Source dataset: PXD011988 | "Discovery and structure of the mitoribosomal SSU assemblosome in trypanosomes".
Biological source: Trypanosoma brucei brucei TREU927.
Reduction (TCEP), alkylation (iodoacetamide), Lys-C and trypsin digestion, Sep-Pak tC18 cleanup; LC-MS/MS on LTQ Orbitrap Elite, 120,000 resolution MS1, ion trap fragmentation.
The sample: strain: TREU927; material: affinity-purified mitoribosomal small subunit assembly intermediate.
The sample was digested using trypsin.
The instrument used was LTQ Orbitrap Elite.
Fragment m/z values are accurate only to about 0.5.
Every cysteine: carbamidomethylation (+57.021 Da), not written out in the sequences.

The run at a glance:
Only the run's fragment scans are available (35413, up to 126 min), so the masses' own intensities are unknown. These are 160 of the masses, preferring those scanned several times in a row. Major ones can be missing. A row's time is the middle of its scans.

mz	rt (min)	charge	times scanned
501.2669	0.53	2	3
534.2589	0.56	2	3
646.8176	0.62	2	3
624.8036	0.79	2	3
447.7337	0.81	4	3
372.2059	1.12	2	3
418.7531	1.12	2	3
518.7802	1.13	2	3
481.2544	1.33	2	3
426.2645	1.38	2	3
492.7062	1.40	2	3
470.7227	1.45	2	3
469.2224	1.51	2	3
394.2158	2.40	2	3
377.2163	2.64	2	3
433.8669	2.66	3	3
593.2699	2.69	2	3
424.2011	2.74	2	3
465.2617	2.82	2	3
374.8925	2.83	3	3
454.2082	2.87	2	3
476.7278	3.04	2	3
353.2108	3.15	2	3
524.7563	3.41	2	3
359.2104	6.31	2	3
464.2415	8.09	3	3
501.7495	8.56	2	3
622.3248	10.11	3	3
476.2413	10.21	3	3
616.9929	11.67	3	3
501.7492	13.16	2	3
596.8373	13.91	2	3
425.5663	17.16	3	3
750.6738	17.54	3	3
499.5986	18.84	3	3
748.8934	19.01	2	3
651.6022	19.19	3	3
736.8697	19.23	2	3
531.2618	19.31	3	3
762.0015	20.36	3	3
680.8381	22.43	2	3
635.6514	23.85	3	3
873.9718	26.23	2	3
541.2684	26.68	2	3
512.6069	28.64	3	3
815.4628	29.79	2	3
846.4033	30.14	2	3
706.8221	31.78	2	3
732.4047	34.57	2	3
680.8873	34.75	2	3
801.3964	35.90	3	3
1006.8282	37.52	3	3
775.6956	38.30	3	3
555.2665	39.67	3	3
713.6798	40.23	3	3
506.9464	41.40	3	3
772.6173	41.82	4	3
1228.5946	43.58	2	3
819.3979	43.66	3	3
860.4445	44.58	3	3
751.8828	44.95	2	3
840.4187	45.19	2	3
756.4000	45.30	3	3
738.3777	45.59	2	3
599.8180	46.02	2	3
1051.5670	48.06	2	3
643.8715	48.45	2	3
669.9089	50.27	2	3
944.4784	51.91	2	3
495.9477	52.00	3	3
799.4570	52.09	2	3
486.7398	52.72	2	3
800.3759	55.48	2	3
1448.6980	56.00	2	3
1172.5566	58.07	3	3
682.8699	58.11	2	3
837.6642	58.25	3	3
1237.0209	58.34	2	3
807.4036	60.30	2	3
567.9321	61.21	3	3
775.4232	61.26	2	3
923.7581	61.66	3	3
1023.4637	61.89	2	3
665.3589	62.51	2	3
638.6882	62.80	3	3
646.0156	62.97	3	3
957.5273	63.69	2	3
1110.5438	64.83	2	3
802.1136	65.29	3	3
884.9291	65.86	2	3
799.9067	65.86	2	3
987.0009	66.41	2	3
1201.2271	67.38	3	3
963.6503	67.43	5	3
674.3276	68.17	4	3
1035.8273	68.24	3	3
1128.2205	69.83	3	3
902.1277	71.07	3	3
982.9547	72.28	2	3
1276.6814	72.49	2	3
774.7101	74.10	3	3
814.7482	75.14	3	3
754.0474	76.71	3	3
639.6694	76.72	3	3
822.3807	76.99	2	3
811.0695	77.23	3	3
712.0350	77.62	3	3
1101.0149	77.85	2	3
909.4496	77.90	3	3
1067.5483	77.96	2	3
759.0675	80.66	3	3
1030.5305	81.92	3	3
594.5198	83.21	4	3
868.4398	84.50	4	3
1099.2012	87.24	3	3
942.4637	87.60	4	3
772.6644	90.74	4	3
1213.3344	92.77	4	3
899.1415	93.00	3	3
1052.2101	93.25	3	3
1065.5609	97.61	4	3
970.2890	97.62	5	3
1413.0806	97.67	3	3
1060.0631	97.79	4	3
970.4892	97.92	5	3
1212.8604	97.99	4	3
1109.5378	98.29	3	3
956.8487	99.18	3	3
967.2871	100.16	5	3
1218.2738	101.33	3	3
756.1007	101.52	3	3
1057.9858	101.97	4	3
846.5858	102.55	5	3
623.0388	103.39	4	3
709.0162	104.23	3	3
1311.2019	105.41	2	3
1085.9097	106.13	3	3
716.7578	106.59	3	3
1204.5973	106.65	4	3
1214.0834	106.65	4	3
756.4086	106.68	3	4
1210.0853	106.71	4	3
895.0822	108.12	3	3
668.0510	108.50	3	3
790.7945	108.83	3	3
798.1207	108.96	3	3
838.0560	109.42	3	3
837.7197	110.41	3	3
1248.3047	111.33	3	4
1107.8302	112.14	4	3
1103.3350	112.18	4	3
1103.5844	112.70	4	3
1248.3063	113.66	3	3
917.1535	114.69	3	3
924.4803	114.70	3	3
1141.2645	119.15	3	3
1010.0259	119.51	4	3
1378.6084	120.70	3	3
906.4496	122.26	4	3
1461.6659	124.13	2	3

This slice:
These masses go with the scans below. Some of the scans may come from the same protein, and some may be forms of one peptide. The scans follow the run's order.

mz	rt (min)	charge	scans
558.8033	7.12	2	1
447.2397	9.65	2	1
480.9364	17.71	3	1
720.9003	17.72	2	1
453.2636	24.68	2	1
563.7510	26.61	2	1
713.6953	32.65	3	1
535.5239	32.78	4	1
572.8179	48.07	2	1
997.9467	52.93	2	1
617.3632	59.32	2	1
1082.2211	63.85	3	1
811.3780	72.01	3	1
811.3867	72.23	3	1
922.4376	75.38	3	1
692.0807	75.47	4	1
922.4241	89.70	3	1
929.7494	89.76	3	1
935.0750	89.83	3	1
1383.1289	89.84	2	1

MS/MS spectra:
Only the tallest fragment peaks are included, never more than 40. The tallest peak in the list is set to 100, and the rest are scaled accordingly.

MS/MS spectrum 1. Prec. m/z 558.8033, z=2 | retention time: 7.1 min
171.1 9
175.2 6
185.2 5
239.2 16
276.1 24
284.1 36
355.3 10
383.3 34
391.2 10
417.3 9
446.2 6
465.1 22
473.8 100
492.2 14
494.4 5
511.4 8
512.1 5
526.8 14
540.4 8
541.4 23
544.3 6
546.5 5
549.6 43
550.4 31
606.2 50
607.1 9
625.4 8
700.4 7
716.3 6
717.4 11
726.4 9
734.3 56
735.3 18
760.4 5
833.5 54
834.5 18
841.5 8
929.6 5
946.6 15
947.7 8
Peak labels:
y1+ +R 175.2
y2+ +T 276.1
y3+ +D 391.2
y4+ +T 492.2
y5+ +N 606.2
y6+ +Q 734.3
y7+ +V 833.5
y7++ 417.3
y8+ +I 946.6
y8++ 473.8
b2+ +AV 171.1
b3+ +I 284.1
b4+ +V 383.3
b5+ +Q 511.4
b6+ +N 625.4
b7+ +T 726.4
b8+ +D 841.5
y6-H2O+ 716.3
y6-NH3+ 717.4
y8-NH3+ 929.6
b5-NH3+ 494.4
a4+ 355.3
precursor-H2O++ 549.6
y5+ isotope 607.1
y6+ isotope 735.3
y7+ isotope 834.5
y8+ isotope 947.7
Shortlist:
1. AVIVQNTDTR - 0.99
Protein: 60S ribosomal protein L27, putative (Tb11.01.7535, Q381J6)

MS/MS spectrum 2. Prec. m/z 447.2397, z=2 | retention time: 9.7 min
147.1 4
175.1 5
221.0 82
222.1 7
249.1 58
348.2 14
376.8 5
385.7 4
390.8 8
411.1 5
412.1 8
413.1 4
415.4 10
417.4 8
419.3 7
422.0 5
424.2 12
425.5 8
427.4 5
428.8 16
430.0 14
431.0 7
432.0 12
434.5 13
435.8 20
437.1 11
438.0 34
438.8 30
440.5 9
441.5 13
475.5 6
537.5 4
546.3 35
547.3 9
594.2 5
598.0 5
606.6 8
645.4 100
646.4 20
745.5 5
Peak labels:
y1+ +K 147.1
y6+ 546.3
y7+ +V 645.4
b2+ +TF 249.1
b3+ +V 348.2
b4+ +A 419.3
a2+ 221.0
precursor-H2O++ 438.0
y6+ isotope 547.3
y7+ isotope 646.4
Shortlist:
1. TFVAEAAGK - 0.95
Protein: Malate dehydrogenase (Tb10.70.5110, Q38BY9)

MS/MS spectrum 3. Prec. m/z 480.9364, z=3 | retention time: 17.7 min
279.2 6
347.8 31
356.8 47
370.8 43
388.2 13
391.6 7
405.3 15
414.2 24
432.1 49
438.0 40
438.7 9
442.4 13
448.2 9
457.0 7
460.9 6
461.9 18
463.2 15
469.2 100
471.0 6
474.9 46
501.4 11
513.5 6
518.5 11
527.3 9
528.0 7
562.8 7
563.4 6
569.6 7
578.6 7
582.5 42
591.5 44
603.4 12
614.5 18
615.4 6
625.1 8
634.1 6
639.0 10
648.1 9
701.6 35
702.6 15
Peak labels:
y5+ 501.4
y6+ +L 614.5
y7+ +S 701.6
y11++ 578.6
y12+++ +R 438.0
b5+ 603.4
b6++ +H 370.8
b7++ +S 414.2
b8++ +L 471.0
b9++ +L 527.3
b11++ +AG 591.5
b7-H2O++ 405.3
b8-H2O++ 461.9
b11-H2O++ 582.5
b12-H2O++ 639.0
b9-H2O++ or a4+ 518.5
precursor-H2O+++ 474.9
y6+ isotope 615.4
y7+ isotope 702.6
Shortlist:
1. ERPYGHSLLAGIK - 0.99
Protein: 60S ribosomal protein L27, putative (Tb11.01.7535, Q381J6)

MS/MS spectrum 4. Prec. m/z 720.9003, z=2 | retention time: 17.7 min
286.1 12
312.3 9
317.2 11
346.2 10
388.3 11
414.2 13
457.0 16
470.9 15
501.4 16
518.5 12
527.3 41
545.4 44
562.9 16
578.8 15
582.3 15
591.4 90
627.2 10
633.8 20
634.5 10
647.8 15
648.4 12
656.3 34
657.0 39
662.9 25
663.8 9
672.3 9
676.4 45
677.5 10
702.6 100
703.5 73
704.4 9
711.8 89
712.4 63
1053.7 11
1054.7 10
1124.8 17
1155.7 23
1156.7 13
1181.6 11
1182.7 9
The same neutral mass as scan 3, in a different charge state and at about the same time. Shared peaks include scan 3's b7++, b8++, b9++, b11++ and y5+.
Peak labels:
y3+ +GIK 317.2
y4+ +A 388.3
y5+ +L 501.4
y11+ 1155.7
y12++ +R 656.3
b2+ +ER 286.1
b7++ 414.2
b8++ +L 470.9
b9+ +L 1053.7
b9++ 527.3
b10+ +A 1124.8
b10++ 562.9
b11+ +G 1181.6
b11++ 591.4
precursor-H2O++ 711.8
y11+ isotope 1156.7
b11+ isotope 1182.7
Shortlist:
1. ERPYGHSLLAGIK - 0.99
Protein: 60S ribosomal protein L27, putative (Tb11.01.7535, Q381J6)

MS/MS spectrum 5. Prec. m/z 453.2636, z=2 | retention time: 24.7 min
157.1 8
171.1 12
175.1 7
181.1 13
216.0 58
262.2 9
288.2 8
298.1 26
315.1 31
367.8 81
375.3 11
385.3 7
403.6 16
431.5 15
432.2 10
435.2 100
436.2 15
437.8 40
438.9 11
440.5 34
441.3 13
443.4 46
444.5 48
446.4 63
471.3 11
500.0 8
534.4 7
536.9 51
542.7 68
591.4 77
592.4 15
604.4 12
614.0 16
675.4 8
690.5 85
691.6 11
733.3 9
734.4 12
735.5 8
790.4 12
Peak labels:
y1+ +R 175.1
y2+ +L 288.2
y3+ +F 435.2
y4+ +V 534.4
y5+ +G 591.4
y6+ +V 690.5
b2+ +SQ 216.0
b3+ +V 315.1
b5+ +GV 471.3
y1-H2O+ 157.1
b3-NH3+ 298.1
precursor-H2O++ 444.5
y3+ isotope 436.2
y5+ isotope 592.4
y6+ isotope 691.6
Shortlist:
1. SQVGVFLR - 0.99
Protein: 60S ribosomal protein L27, putative (Tb11.01.7535, Q381J6)

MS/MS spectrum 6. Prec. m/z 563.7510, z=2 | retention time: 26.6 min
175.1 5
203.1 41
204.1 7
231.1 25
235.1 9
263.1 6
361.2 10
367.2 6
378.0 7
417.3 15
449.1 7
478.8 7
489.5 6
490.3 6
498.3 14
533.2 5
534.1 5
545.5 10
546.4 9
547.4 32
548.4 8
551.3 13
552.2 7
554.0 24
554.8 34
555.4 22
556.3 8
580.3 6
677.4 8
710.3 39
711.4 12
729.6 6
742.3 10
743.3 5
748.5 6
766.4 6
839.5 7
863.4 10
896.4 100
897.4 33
Peak labels:
y1+ +R 175.1
y2+ +W 361.2
y4+ +GE 547.4
y5+ +Y 710.3
y6+ +E 839.5
y7+ +G 896.4
y8++ +V 498.3
b2+ +MV 231.1
b4+ +GE 417.3
b5+ +Y 580.3
b7+ +GE 766.4
a2+ 203.1
precursor-H2O++ 554.8
y4+ isotope 548.4
y5+ isotope 711.4
y7+ isotope 897.4
Shortlist:
1. MVGEYGEWR - 0.99
Protein: Oxidoreductase, putative (Tb09.160.5260, Q38EM5)

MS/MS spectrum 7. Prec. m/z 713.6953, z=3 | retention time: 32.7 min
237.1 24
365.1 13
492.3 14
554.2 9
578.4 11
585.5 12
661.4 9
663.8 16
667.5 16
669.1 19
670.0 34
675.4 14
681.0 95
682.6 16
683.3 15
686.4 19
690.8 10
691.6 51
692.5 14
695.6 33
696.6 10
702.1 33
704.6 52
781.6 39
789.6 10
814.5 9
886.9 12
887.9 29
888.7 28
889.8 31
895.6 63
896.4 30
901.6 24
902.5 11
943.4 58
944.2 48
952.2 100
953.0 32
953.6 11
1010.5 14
Peak labels:
y4+ 492.3
y6+ +GH 686.4
y7+ +Q 814.5
y8+ +S 901.6
y12++ 667.5
y14++ +VE 781.6
y16++ +NV 887.9
y17++ +Q 952.2
y18+++ +H 681.0
b2+ +VH 237.1
b3+ +Q 365.1
b5+ +NV 578.4
b12++ 663.8
y8+ isotope 902.5
Shortlist:
1. VHQNVVESMTISQGHGIFR - 0.90
Protein: Oxidoreductase, putative (Tb09.160.5260, Q38EM5)

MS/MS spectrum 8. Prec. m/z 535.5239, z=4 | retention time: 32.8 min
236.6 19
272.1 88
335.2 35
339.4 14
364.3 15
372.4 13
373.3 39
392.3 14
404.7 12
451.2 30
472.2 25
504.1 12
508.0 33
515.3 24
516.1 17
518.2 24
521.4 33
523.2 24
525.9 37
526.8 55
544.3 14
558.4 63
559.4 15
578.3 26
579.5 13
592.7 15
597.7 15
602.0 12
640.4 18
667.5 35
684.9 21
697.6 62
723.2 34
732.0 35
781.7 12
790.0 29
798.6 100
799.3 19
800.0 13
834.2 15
Same neutral mass as scan 7, in a different charge state and at about the same time. The peaks in common include scan 7's b5+, y12++ and y14++.
Peak labels:
y9++ 508.0
y10++ +T 558.4
y12++ +SM 667.5
y13++ +E 732.0
y14++ +V 781.7
y14+++ 521.4
b5+ 578.3
b6++ +V 339.4
y8++ or a4+ 451.2
Shortlist:
1. VHQNVVESMTISQGHGIFR - 0.90
Protein: Oxidoreductase, putative (Tb09.160.5260, Q38EM5)

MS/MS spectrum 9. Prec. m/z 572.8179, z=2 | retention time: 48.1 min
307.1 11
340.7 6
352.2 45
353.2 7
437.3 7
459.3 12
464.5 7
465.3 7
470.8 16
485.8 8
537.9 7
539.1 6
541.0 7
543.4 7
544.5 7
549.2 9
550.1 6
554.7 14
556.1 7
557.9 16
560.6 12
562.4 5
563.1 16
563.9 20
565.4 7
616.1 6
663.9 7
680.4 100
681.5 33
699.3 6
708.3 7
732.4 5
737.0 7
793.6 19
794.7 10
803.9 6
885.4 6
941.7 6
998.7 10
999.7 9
Peak labels:
y5+ 680.4
y6+ +L 793.6
y7++ +F 470.8
b3+ +GFF 352.2
b4+ +L 465.3
b5+ +P 562.4
b6+ +H 699.3
b7+ +W 885.4
b8+ +I 998.7
y4-H2O+ 565.4
a4+ 437.3
precursor-H2O++ 563.9
b3+ isotope 353.2
y5+ isotope 681.5
y6+ isotope 794.7
Shortlist:
1. GFFLPHWIK - 0.99
Protein: Oxidoreductase, putative (Tb09.160.5260, Q38EM5)

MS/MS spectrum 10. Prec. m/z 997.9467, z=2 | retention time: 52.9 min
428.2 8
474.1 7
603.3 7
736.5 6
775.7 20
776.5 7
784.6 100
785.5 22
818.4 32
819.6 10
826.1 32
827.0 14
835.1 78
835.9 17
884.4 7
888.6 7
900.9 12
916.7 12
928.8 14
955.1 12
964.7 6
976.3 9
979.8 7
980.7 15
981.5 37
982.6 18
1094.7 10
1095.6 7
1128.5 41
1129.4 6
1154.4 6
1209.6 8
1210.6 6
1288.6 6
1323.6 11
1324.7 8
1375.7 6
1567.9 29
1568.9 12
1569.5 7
Peak labels:
y5+ 603.3
y7+ +SQ 818.4
y8+ +Y 981.5
y9+ +I 1094.7
y10+ +D 1209.6
y11+ +N 1323.6
y13+ +PF 1567.9
y13++ 784.6
y14++ +T 835.1
y15++ +Y 916.7
b3+ +YYT 428.2
y14-H2O++ 826.1
b7-NH3+ 884.4
b11-NH3+ 1375.7
y7+ isotope 819.6
y8+ isotope 982.6
y9+ isotope 1095.6
y10+ isotope 1210.6
y11+ isotope 1324.7
y13+ isotope 1568.9
Shortlist:
1. YYTPFNDIYSQFHDGK - 0.99
Protein: Oxidoreductase, putative (Tb09.160.5260, Q38EM5)

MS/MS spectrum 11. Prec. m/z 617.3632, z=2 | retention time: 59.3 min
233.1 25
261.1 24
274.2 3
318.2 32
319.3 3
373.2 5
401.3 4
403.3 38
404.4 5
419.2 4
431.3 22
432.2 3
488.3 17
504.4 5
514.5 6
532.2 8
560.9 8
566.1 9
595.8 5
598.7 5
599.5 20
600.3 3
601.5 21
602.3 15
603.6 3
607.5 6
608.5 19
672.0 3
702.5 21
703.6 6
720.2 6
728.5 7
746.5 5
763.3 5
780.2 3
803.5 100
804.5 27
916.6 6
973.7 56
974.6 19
Peak labels:
y2+ +VR 274.2
y3+ +V 373.2
y4+ +D 488.3
y5+ +L 601.5
y6+ +T 702.5
y7+ +T 803.5
y8+ +I 916.6
y9+ +G 973.7
y10++ +F 560.9
b2+ +LF 261.1
b3+ +G 318.2
b4+ +I 431.3
b7+ +TTL 746.5
b5-H2O+ 514.5
b7-H2O+ 728.5
a2+ 233.1
a4+ 403.3
a5+ 504.4
precursor-H2O++ 608.5
b4+ isotope 432.2
y6+ isotope 703.6
y7+ isotope 804.5
y9+ isotope 974.6
Shortlist:
1. LFGITTLDVVR - 0.99
Protein: Malate dehydrogenase (Tb10.70.5110, Q38BY9)

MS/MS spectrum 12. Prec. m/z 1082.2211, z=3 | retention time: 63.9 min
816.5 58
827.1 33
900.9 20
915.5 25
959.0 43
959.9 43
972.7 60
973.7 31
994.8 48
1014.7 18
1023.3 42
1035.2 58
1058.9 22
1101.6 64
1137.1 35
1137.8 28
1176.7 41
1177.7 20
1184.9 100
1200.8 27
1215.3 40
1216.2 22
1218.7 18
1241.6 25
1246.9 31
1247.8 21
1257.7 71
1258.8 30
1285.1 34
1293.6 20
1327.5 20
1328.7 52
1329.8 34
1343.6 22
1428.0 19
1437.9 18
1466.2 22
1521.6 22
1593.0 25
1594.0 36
Peak labels:
y8+ 816.5
y9+ +V 915.5
y10+ +G 972.7
y11+ +E 1101.6
y12+ +V 1200.8
y13+ +G 1257.7
y14+ +A 1328.7
y17++ +PQV 827.1
y21++ 1035.2
y25++ 1246.9
y31+++ 1058.9
b11+ 1176.7
b15+ 1593.0
b18++ +PQV 959.0
b19++ +A 994.8
b20++ +G 1023.3
b22++ +VE 1137.1
b24++ +GV 1215.3
b26++ +GV 1293.6
b30++ 1521.6
y15+ or y28-H2O++ 1428.0
y10+ isotope 973.7
b11+ isotope 1177.7
y13+ isotope 1258.8
y14+ isotope 1329.8
Shortlist:
1. AMIGGYCGPLRPTAFPQVAGVEGVGVVEEVGK - 0.90
Protein: Oxidoreductase, putative (Tb09.160.5260, Q38EM5)

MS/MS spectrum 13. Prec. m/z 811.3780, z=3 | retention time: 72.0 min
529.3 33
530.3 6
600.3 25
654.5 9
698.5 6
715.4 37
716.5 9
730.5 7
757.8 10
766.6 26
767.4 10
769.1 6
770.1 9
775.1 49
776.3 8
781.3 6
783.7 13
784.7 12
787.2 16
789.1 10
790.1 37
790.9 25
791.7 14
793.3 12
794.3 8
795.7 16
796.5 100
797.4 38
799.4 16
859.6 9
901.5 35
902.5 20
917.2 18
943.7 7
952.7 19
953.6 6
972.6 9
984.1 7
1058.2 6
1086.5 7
Peak labels:
y5+ 529.3
y6+ +A 600.3
y7+ +D 715.4
y8+ +W 901.5
y9+ +A 972.6
y14++ 770.1
b7+ 781.3
b14++ 766.6
b15++ +W 859.6
b16++ +D 917.2
b17++ +A 952.7
y5+ isotope 530.3
y7+ isotope 716.5
y8+ isotope 902.5
Shortlist:
1. FKMDGDSIFAFSNAWDAPLGSR - 0.90
Protein: Oxidoreductase, putative (Tb09.160.5260, Q38EM5)

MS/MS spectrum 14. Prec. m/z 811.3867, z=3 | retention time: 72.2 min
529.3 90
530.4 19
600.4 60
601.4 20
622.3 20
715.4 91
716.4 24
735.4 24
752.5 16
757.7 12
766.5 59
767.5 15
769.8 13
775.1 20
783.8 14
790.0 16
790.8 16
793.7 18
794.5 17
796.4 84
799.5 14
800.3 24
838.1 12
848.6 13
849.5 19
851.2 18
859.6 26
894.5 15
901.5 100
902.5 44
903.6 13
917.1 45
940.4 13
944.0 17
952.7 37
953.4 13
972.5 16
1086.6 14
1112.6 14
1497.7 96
Same precursor as scan 13 and at about the same time. The peaks in common include scan 13's b16++, b17++, y5+, y6+, y7+, y8+, y9+ and y14++.
Peak labels:
y5+ 529.3
y6+ +A 600.4
y7+ +D 715.4
y8+ +W 901.5
y9+ +A 972.5
y10+ +N 1086.6
y14++ 769.8
b8+ 894.5
b10+ +FA 1112.6
b14++ 766.5
b15++ +W 859.6
b16++ +D 917.1
b17++ +A 952.7
y5+ isotope 530.4
y6+ isotope 601.4
y7+ isotope 716.4
y8+ isotope 902.5
Shortlist:
1. FKMDGDSIFAFSNAWDAPLGSR - 0.90
Protein: Oxidoreductase, putative (Tb09.160.5260, Q38EM5)

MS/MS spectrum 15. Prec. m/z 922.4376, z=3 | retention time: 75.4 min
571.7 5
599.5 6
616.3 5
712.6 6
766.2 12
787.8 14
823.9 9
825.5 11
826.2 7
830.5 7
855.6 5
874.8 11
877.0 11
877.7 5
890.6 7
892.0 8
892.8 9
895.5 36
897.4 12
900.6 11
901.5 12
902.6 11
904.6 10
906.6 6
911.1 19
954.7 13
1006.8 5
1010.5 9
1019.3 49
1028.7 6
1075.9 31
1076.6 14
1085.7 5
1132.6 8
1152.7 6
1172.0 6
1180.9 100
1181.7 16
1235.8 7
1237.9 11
Peak labels:
y13++ 766.2
y15++ +FD 897.4
y16++ +D 954.7
y17++ +E 1019.3
y18++ +L 1075.9
y20++ +PL 1180.9
y20+++ 787.8
y21++ +N 1237.9
y21+++ 825.5
b6+ 616.3
Shortlist:
1. SGFNPLLEDFDPLHVFVTHHPSEM - 0.90
Protein: Protein arginine methyltransferase NDUFAF7 (Tb07.28B13.750, Q57WE9)

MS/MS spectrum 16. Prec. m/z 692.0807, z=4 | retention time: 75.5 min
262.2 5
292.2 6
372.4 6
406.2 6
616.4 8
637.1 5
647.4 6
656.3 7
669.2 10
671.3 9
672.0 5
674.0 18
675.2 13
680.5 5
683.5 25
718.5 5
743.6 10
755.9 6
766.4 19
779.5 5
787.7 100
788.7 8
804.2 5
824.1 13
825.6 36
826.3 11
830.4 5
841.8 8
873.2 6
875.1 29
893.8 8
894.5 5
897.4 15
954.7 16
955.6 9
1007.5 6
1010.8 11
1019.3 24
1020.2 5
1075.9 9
The same neutral mass as scan 15, in a different charge state and at about the same time. The peaks in common include scan 15's b6+, y13++, y15++, y16++, y17++, y18++, y20+++ and y21+++.
Peak labels:
y13++ 766.4
y15++ +FD 897.4
y16++ +D 954.7
y17++ +E 1019.3
y18++ +L 1075.9
y20+++ +PL 787.7
y21+++ +N 825.6
b3+ +SGF 292.2
b4+ +N 406.2
b6+ +PL 616.4
Shortlist:
1. SGFNPLLEDFDPLHVFVTHHPSEM - 0.90
Protein: Protein arginine methyltransferase NDUFAF7 (Tb07.28B13.750, Q57WE9)

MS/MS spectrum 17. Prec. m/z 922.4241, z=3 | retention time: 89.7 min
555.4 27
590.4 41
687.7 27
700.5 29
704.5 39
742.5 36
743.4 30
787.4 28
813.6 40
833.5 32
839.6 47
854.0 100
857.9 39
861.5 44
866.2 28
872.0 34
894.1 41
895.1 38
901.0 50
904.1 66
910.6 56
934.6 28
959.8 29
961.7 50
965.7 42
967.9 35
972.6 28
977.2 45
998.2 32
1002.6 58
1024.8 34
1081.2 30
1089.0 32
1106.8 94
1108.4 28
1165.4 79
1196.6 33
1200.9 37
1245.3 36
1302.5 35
Peak labels:
y5+ 590.4
y6+ +N 704.5
y7+ +E 833.5
y8+ +T 934.6
y17++ 977.2
b6+ 700.5
b7+ +L 813.6
b10+ +QQM 1200.9
b15++ 866.2
b19++ 1089.0
y19-H2O++ 1081.2
Shortlist:
1. AVWDDLLQQMWESAGTTENPQSMK - 0.90
Protein: Oxidoreductase, putative (Tb09.160.5260, Q38EM5)

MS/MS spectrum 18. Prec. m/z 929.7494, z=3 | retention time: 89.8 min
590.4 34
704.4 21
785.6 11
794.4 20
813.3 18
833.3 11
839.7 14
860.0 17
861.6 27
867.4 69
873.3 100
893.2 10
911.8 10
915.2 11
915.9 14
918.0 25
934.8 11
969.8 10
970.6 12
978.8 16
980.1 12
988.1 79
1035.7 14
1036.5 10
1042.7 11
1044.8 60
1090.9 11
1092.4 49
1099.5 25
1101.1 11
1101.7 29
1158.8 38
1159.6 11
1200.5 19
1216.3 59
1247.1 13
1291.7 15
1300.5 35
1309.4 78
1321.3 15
Against scan 17, this peptide measures about 21.98 Da heavier. The peaks in common include that scan's b7+, b10+, y5+, y6+ and y7+. Moved by the same mass, divided by the ion's charge: scan 17's b19++ to 1099.5, y17++ to 988.1.
Peak labels:
y5+ 590.4
y6+ +N 704.4
y7+ +E 833.3
y10+ +GTT 1092.4
y14++ 794.4
y15++ +M 860.0
y17++ +QQ 988.1
y18++ +L 1044.8
y19++ +L 1101.1
y20++ +D 1158.8
y21++ +D 1216.3
y22++ +W 1309.4
b7+ 813.3
b10+ +QQM 1200.5
b18++ 1042.7
b19++ +N 1099.5
b23++ 1321.3
y9+ or y18-H2O++ 1035.7
Shortlist:
1. AVWDDLLQQMWESAGTTENPQSMK and a sodium ion in place of a proton (+21.982 Da), position not fixed by the fragments - 0.90
Protein: Oxidoreductase, putative (Tb09.160.5260, Q38EM5)

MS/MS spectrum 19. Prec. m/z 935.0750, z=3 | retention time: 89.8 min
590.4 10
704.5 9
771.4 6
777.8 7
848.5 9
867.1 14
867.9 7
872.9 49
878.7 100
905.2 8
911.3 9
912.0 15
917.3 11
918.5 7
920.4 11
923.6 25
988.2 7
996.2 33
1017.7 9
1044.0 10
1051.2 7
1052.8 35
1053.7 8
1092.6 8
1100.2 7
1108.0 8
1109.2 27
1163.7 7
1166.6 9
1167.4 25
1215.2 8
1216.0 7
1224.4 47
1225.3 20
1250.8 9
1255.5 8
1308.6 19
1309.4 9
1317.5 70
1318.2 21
Against scan 17, this peptide measures about 37.95 Da heavier. The peaks in common include that scan's y5+ and y6+. Shifted by that mass, divided by the ion's charge: that scan's y17++ to 996.2.
Peak labels:
y5+ 590.4
y6+ +N 704.5
y10+ 1092.6
y11+ +A 1163.7
y12+ +S 1250.8
y17++ 996.2
y18++ +L 1052.8
y19++ +L 1109.2
y20++ +D 1166.6
y21++ +D 1224.4
y22++ +W 1317.5
b12++ 777.8
y19-H2O++ 1100.2
y21-H2O++ 1215.2
b8-H2O+ or y16-NH3++ 923.6
Shortlist:
1. AVWDDLLQQMWESAGTTENPQSMK + a potassium ion in place of a proton (+37.956 Da) (site open) - 0.90
Protein: Oxidoreductase, putative (Tb09.160.5260, Q38EM5)

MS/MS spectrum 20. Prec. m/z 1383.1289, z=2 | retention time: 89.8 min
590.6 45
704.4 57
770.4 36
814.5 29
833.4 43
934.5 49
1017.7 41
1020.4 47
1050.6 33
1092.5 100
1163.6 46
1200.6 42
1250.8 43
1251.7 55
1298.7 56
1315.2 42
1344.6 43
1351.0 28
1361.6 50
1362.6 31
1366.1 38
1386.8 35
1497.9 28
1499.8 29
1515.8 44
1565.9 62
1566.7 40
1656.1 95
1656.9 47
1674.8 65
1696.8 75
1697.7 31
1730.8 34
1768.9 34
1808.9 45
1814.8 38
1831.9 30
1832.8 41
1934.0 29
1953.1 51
The same neutral mass as scan 17, in a different charge state and at about the same time. Shared peaks include scan 17's b10+, y5+, y6+, y7+ and y8+.
Peak labels:
y5+ 590.6
y6+ +N 704.4
y7+ +E 833.4
y8+ +T 934.5
y10+ +GT 1092.5
y11+ +A 1163.6
y12+ +S 1250.8
y14+ +WE 1565.9
y15+ +M 1696.8
y17+ +QQ 1953.1
b10+ 1200.6
b11+ +W 1386.8
b12+ +E 1515.8
b15+ +SAG 1730.8
b16+ +T 1831.9
b12-H2O+ 1497.9
y15+ isotope 1697.7
b16+ isotope 1832.8
Shortlist:
1. AVWDDLLQQMWESAGTTENPQSMK - 0.99
Protein: Oxidoreductase, putative (Tb09.160.5260, Q38EM5)

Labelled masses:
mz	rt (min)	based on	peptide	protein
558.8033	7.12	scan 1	AVIVQNTDTR	60S ribosomal protein L27, putative (Q381J6)
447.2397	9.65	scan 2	TFVAEAAGK	Malate dehydrogenase (Q38BY9)
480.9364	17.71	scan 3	ERPYGHSLLAGIK	60S ribosomal protein L27, putative (Q381J6)
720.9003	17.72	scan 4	ERPYGHSLLAGIK	60S ribosomal protein L27, putative (Q381J6)
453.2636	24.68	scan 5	SQVGVFLR	60S ribosomal protein L27, putative (Q381J6)
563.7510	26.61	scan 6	MVGEYGEWR	Oxidoreductase, putative (Q38EM5)
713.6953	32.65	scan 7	VHQNVVESMTISQGHGIFR	Oxidoreductase, putative (Q38EM5)
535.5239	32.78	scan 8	VHQNVVESMTISQGHGIFR	Oxidoreductase, putative (Q38EM5)
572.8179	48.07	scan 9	GFFLPHWIK	Oxidoreductase, putative (Q38EM5)
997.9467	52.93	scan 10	YYTPFNDIYSQFHDGK	Oxidoreductase, putative (Q38EM5)
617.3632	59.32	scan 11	LFGITTLDVVR	Malate dehydrogenase (Q38BY9)
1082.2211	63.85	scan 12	AMIGGYCGPLRPTAFPQVAGVEGVGVVEEVGK	Oxidoreductase, putative (Q38EM5)
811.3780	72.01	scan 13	FKMDGDSIFAFSNAWDAPLGSR	Oxidoreductase, putative (Q38EM5)
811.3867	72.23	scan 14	FKMDGDSIFAFSNAWDAPLGSR	Oxidoreductase, putative (Q38EM5)
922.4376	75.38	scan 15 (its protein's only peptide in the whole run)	SGFNPLLEDFDPLHVFVTHHPSEM	Tb07.28B13.750 (rests on one peptide)
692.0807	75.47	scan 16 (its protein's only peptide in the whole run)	SGFNPLLEDFDPLHVFVTHHPSEM	Tb07.28B13.750 (rests on one peptide)
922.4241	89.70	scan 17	AVWDDLLQQMWESAGTTENPQSMK	Oxidoreductase, putative (Q38EM5)
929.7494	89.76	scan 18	AVWDDLLQQMWESAGTTENPQSMK, carrying a sodium ion in place of a proton (+21.982 Da) at an undetermined site	Oxidoreductase, putative (Q38EM5)
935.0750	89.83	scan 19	AVWDDLLQQMWESAGTTENPQSMK plus a potassium ion in place of a proton (+37.956 Da), site not determined	Oxidoreductase, putative (Q38EM5)
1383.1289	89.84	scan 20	AVWDDLLQQMWESAGTTENPQSMK	Oxidoreductase, putative (Q38EM5)

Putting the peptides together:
- Scans 1, 3, 4 and 5: 3 peptides of 60S ribosomal protein L27, putative (Tb11.01.7535, Q381J6). These scans cover residues 22-31, 34-46 and 65-72 of its 133 residues.
- Scans 2 and 11: 2 peptides of Malate dehydrogenase (Tb10.70.5110, Q38BY9). These scans cover residues 149-159 and 162-170 of its 318 residues.
- Scans 6, 7, 8, 9, 10, 12, 13, 14, 17, 18, 19 and 20: 7 peptides of Oxidoreductase, putative (Tb09.160.5260, Q38EM5). These scans cover residues 64-95, 290-298, 308-326, 330-351, 357-365 and 379-418 of its 445 residues.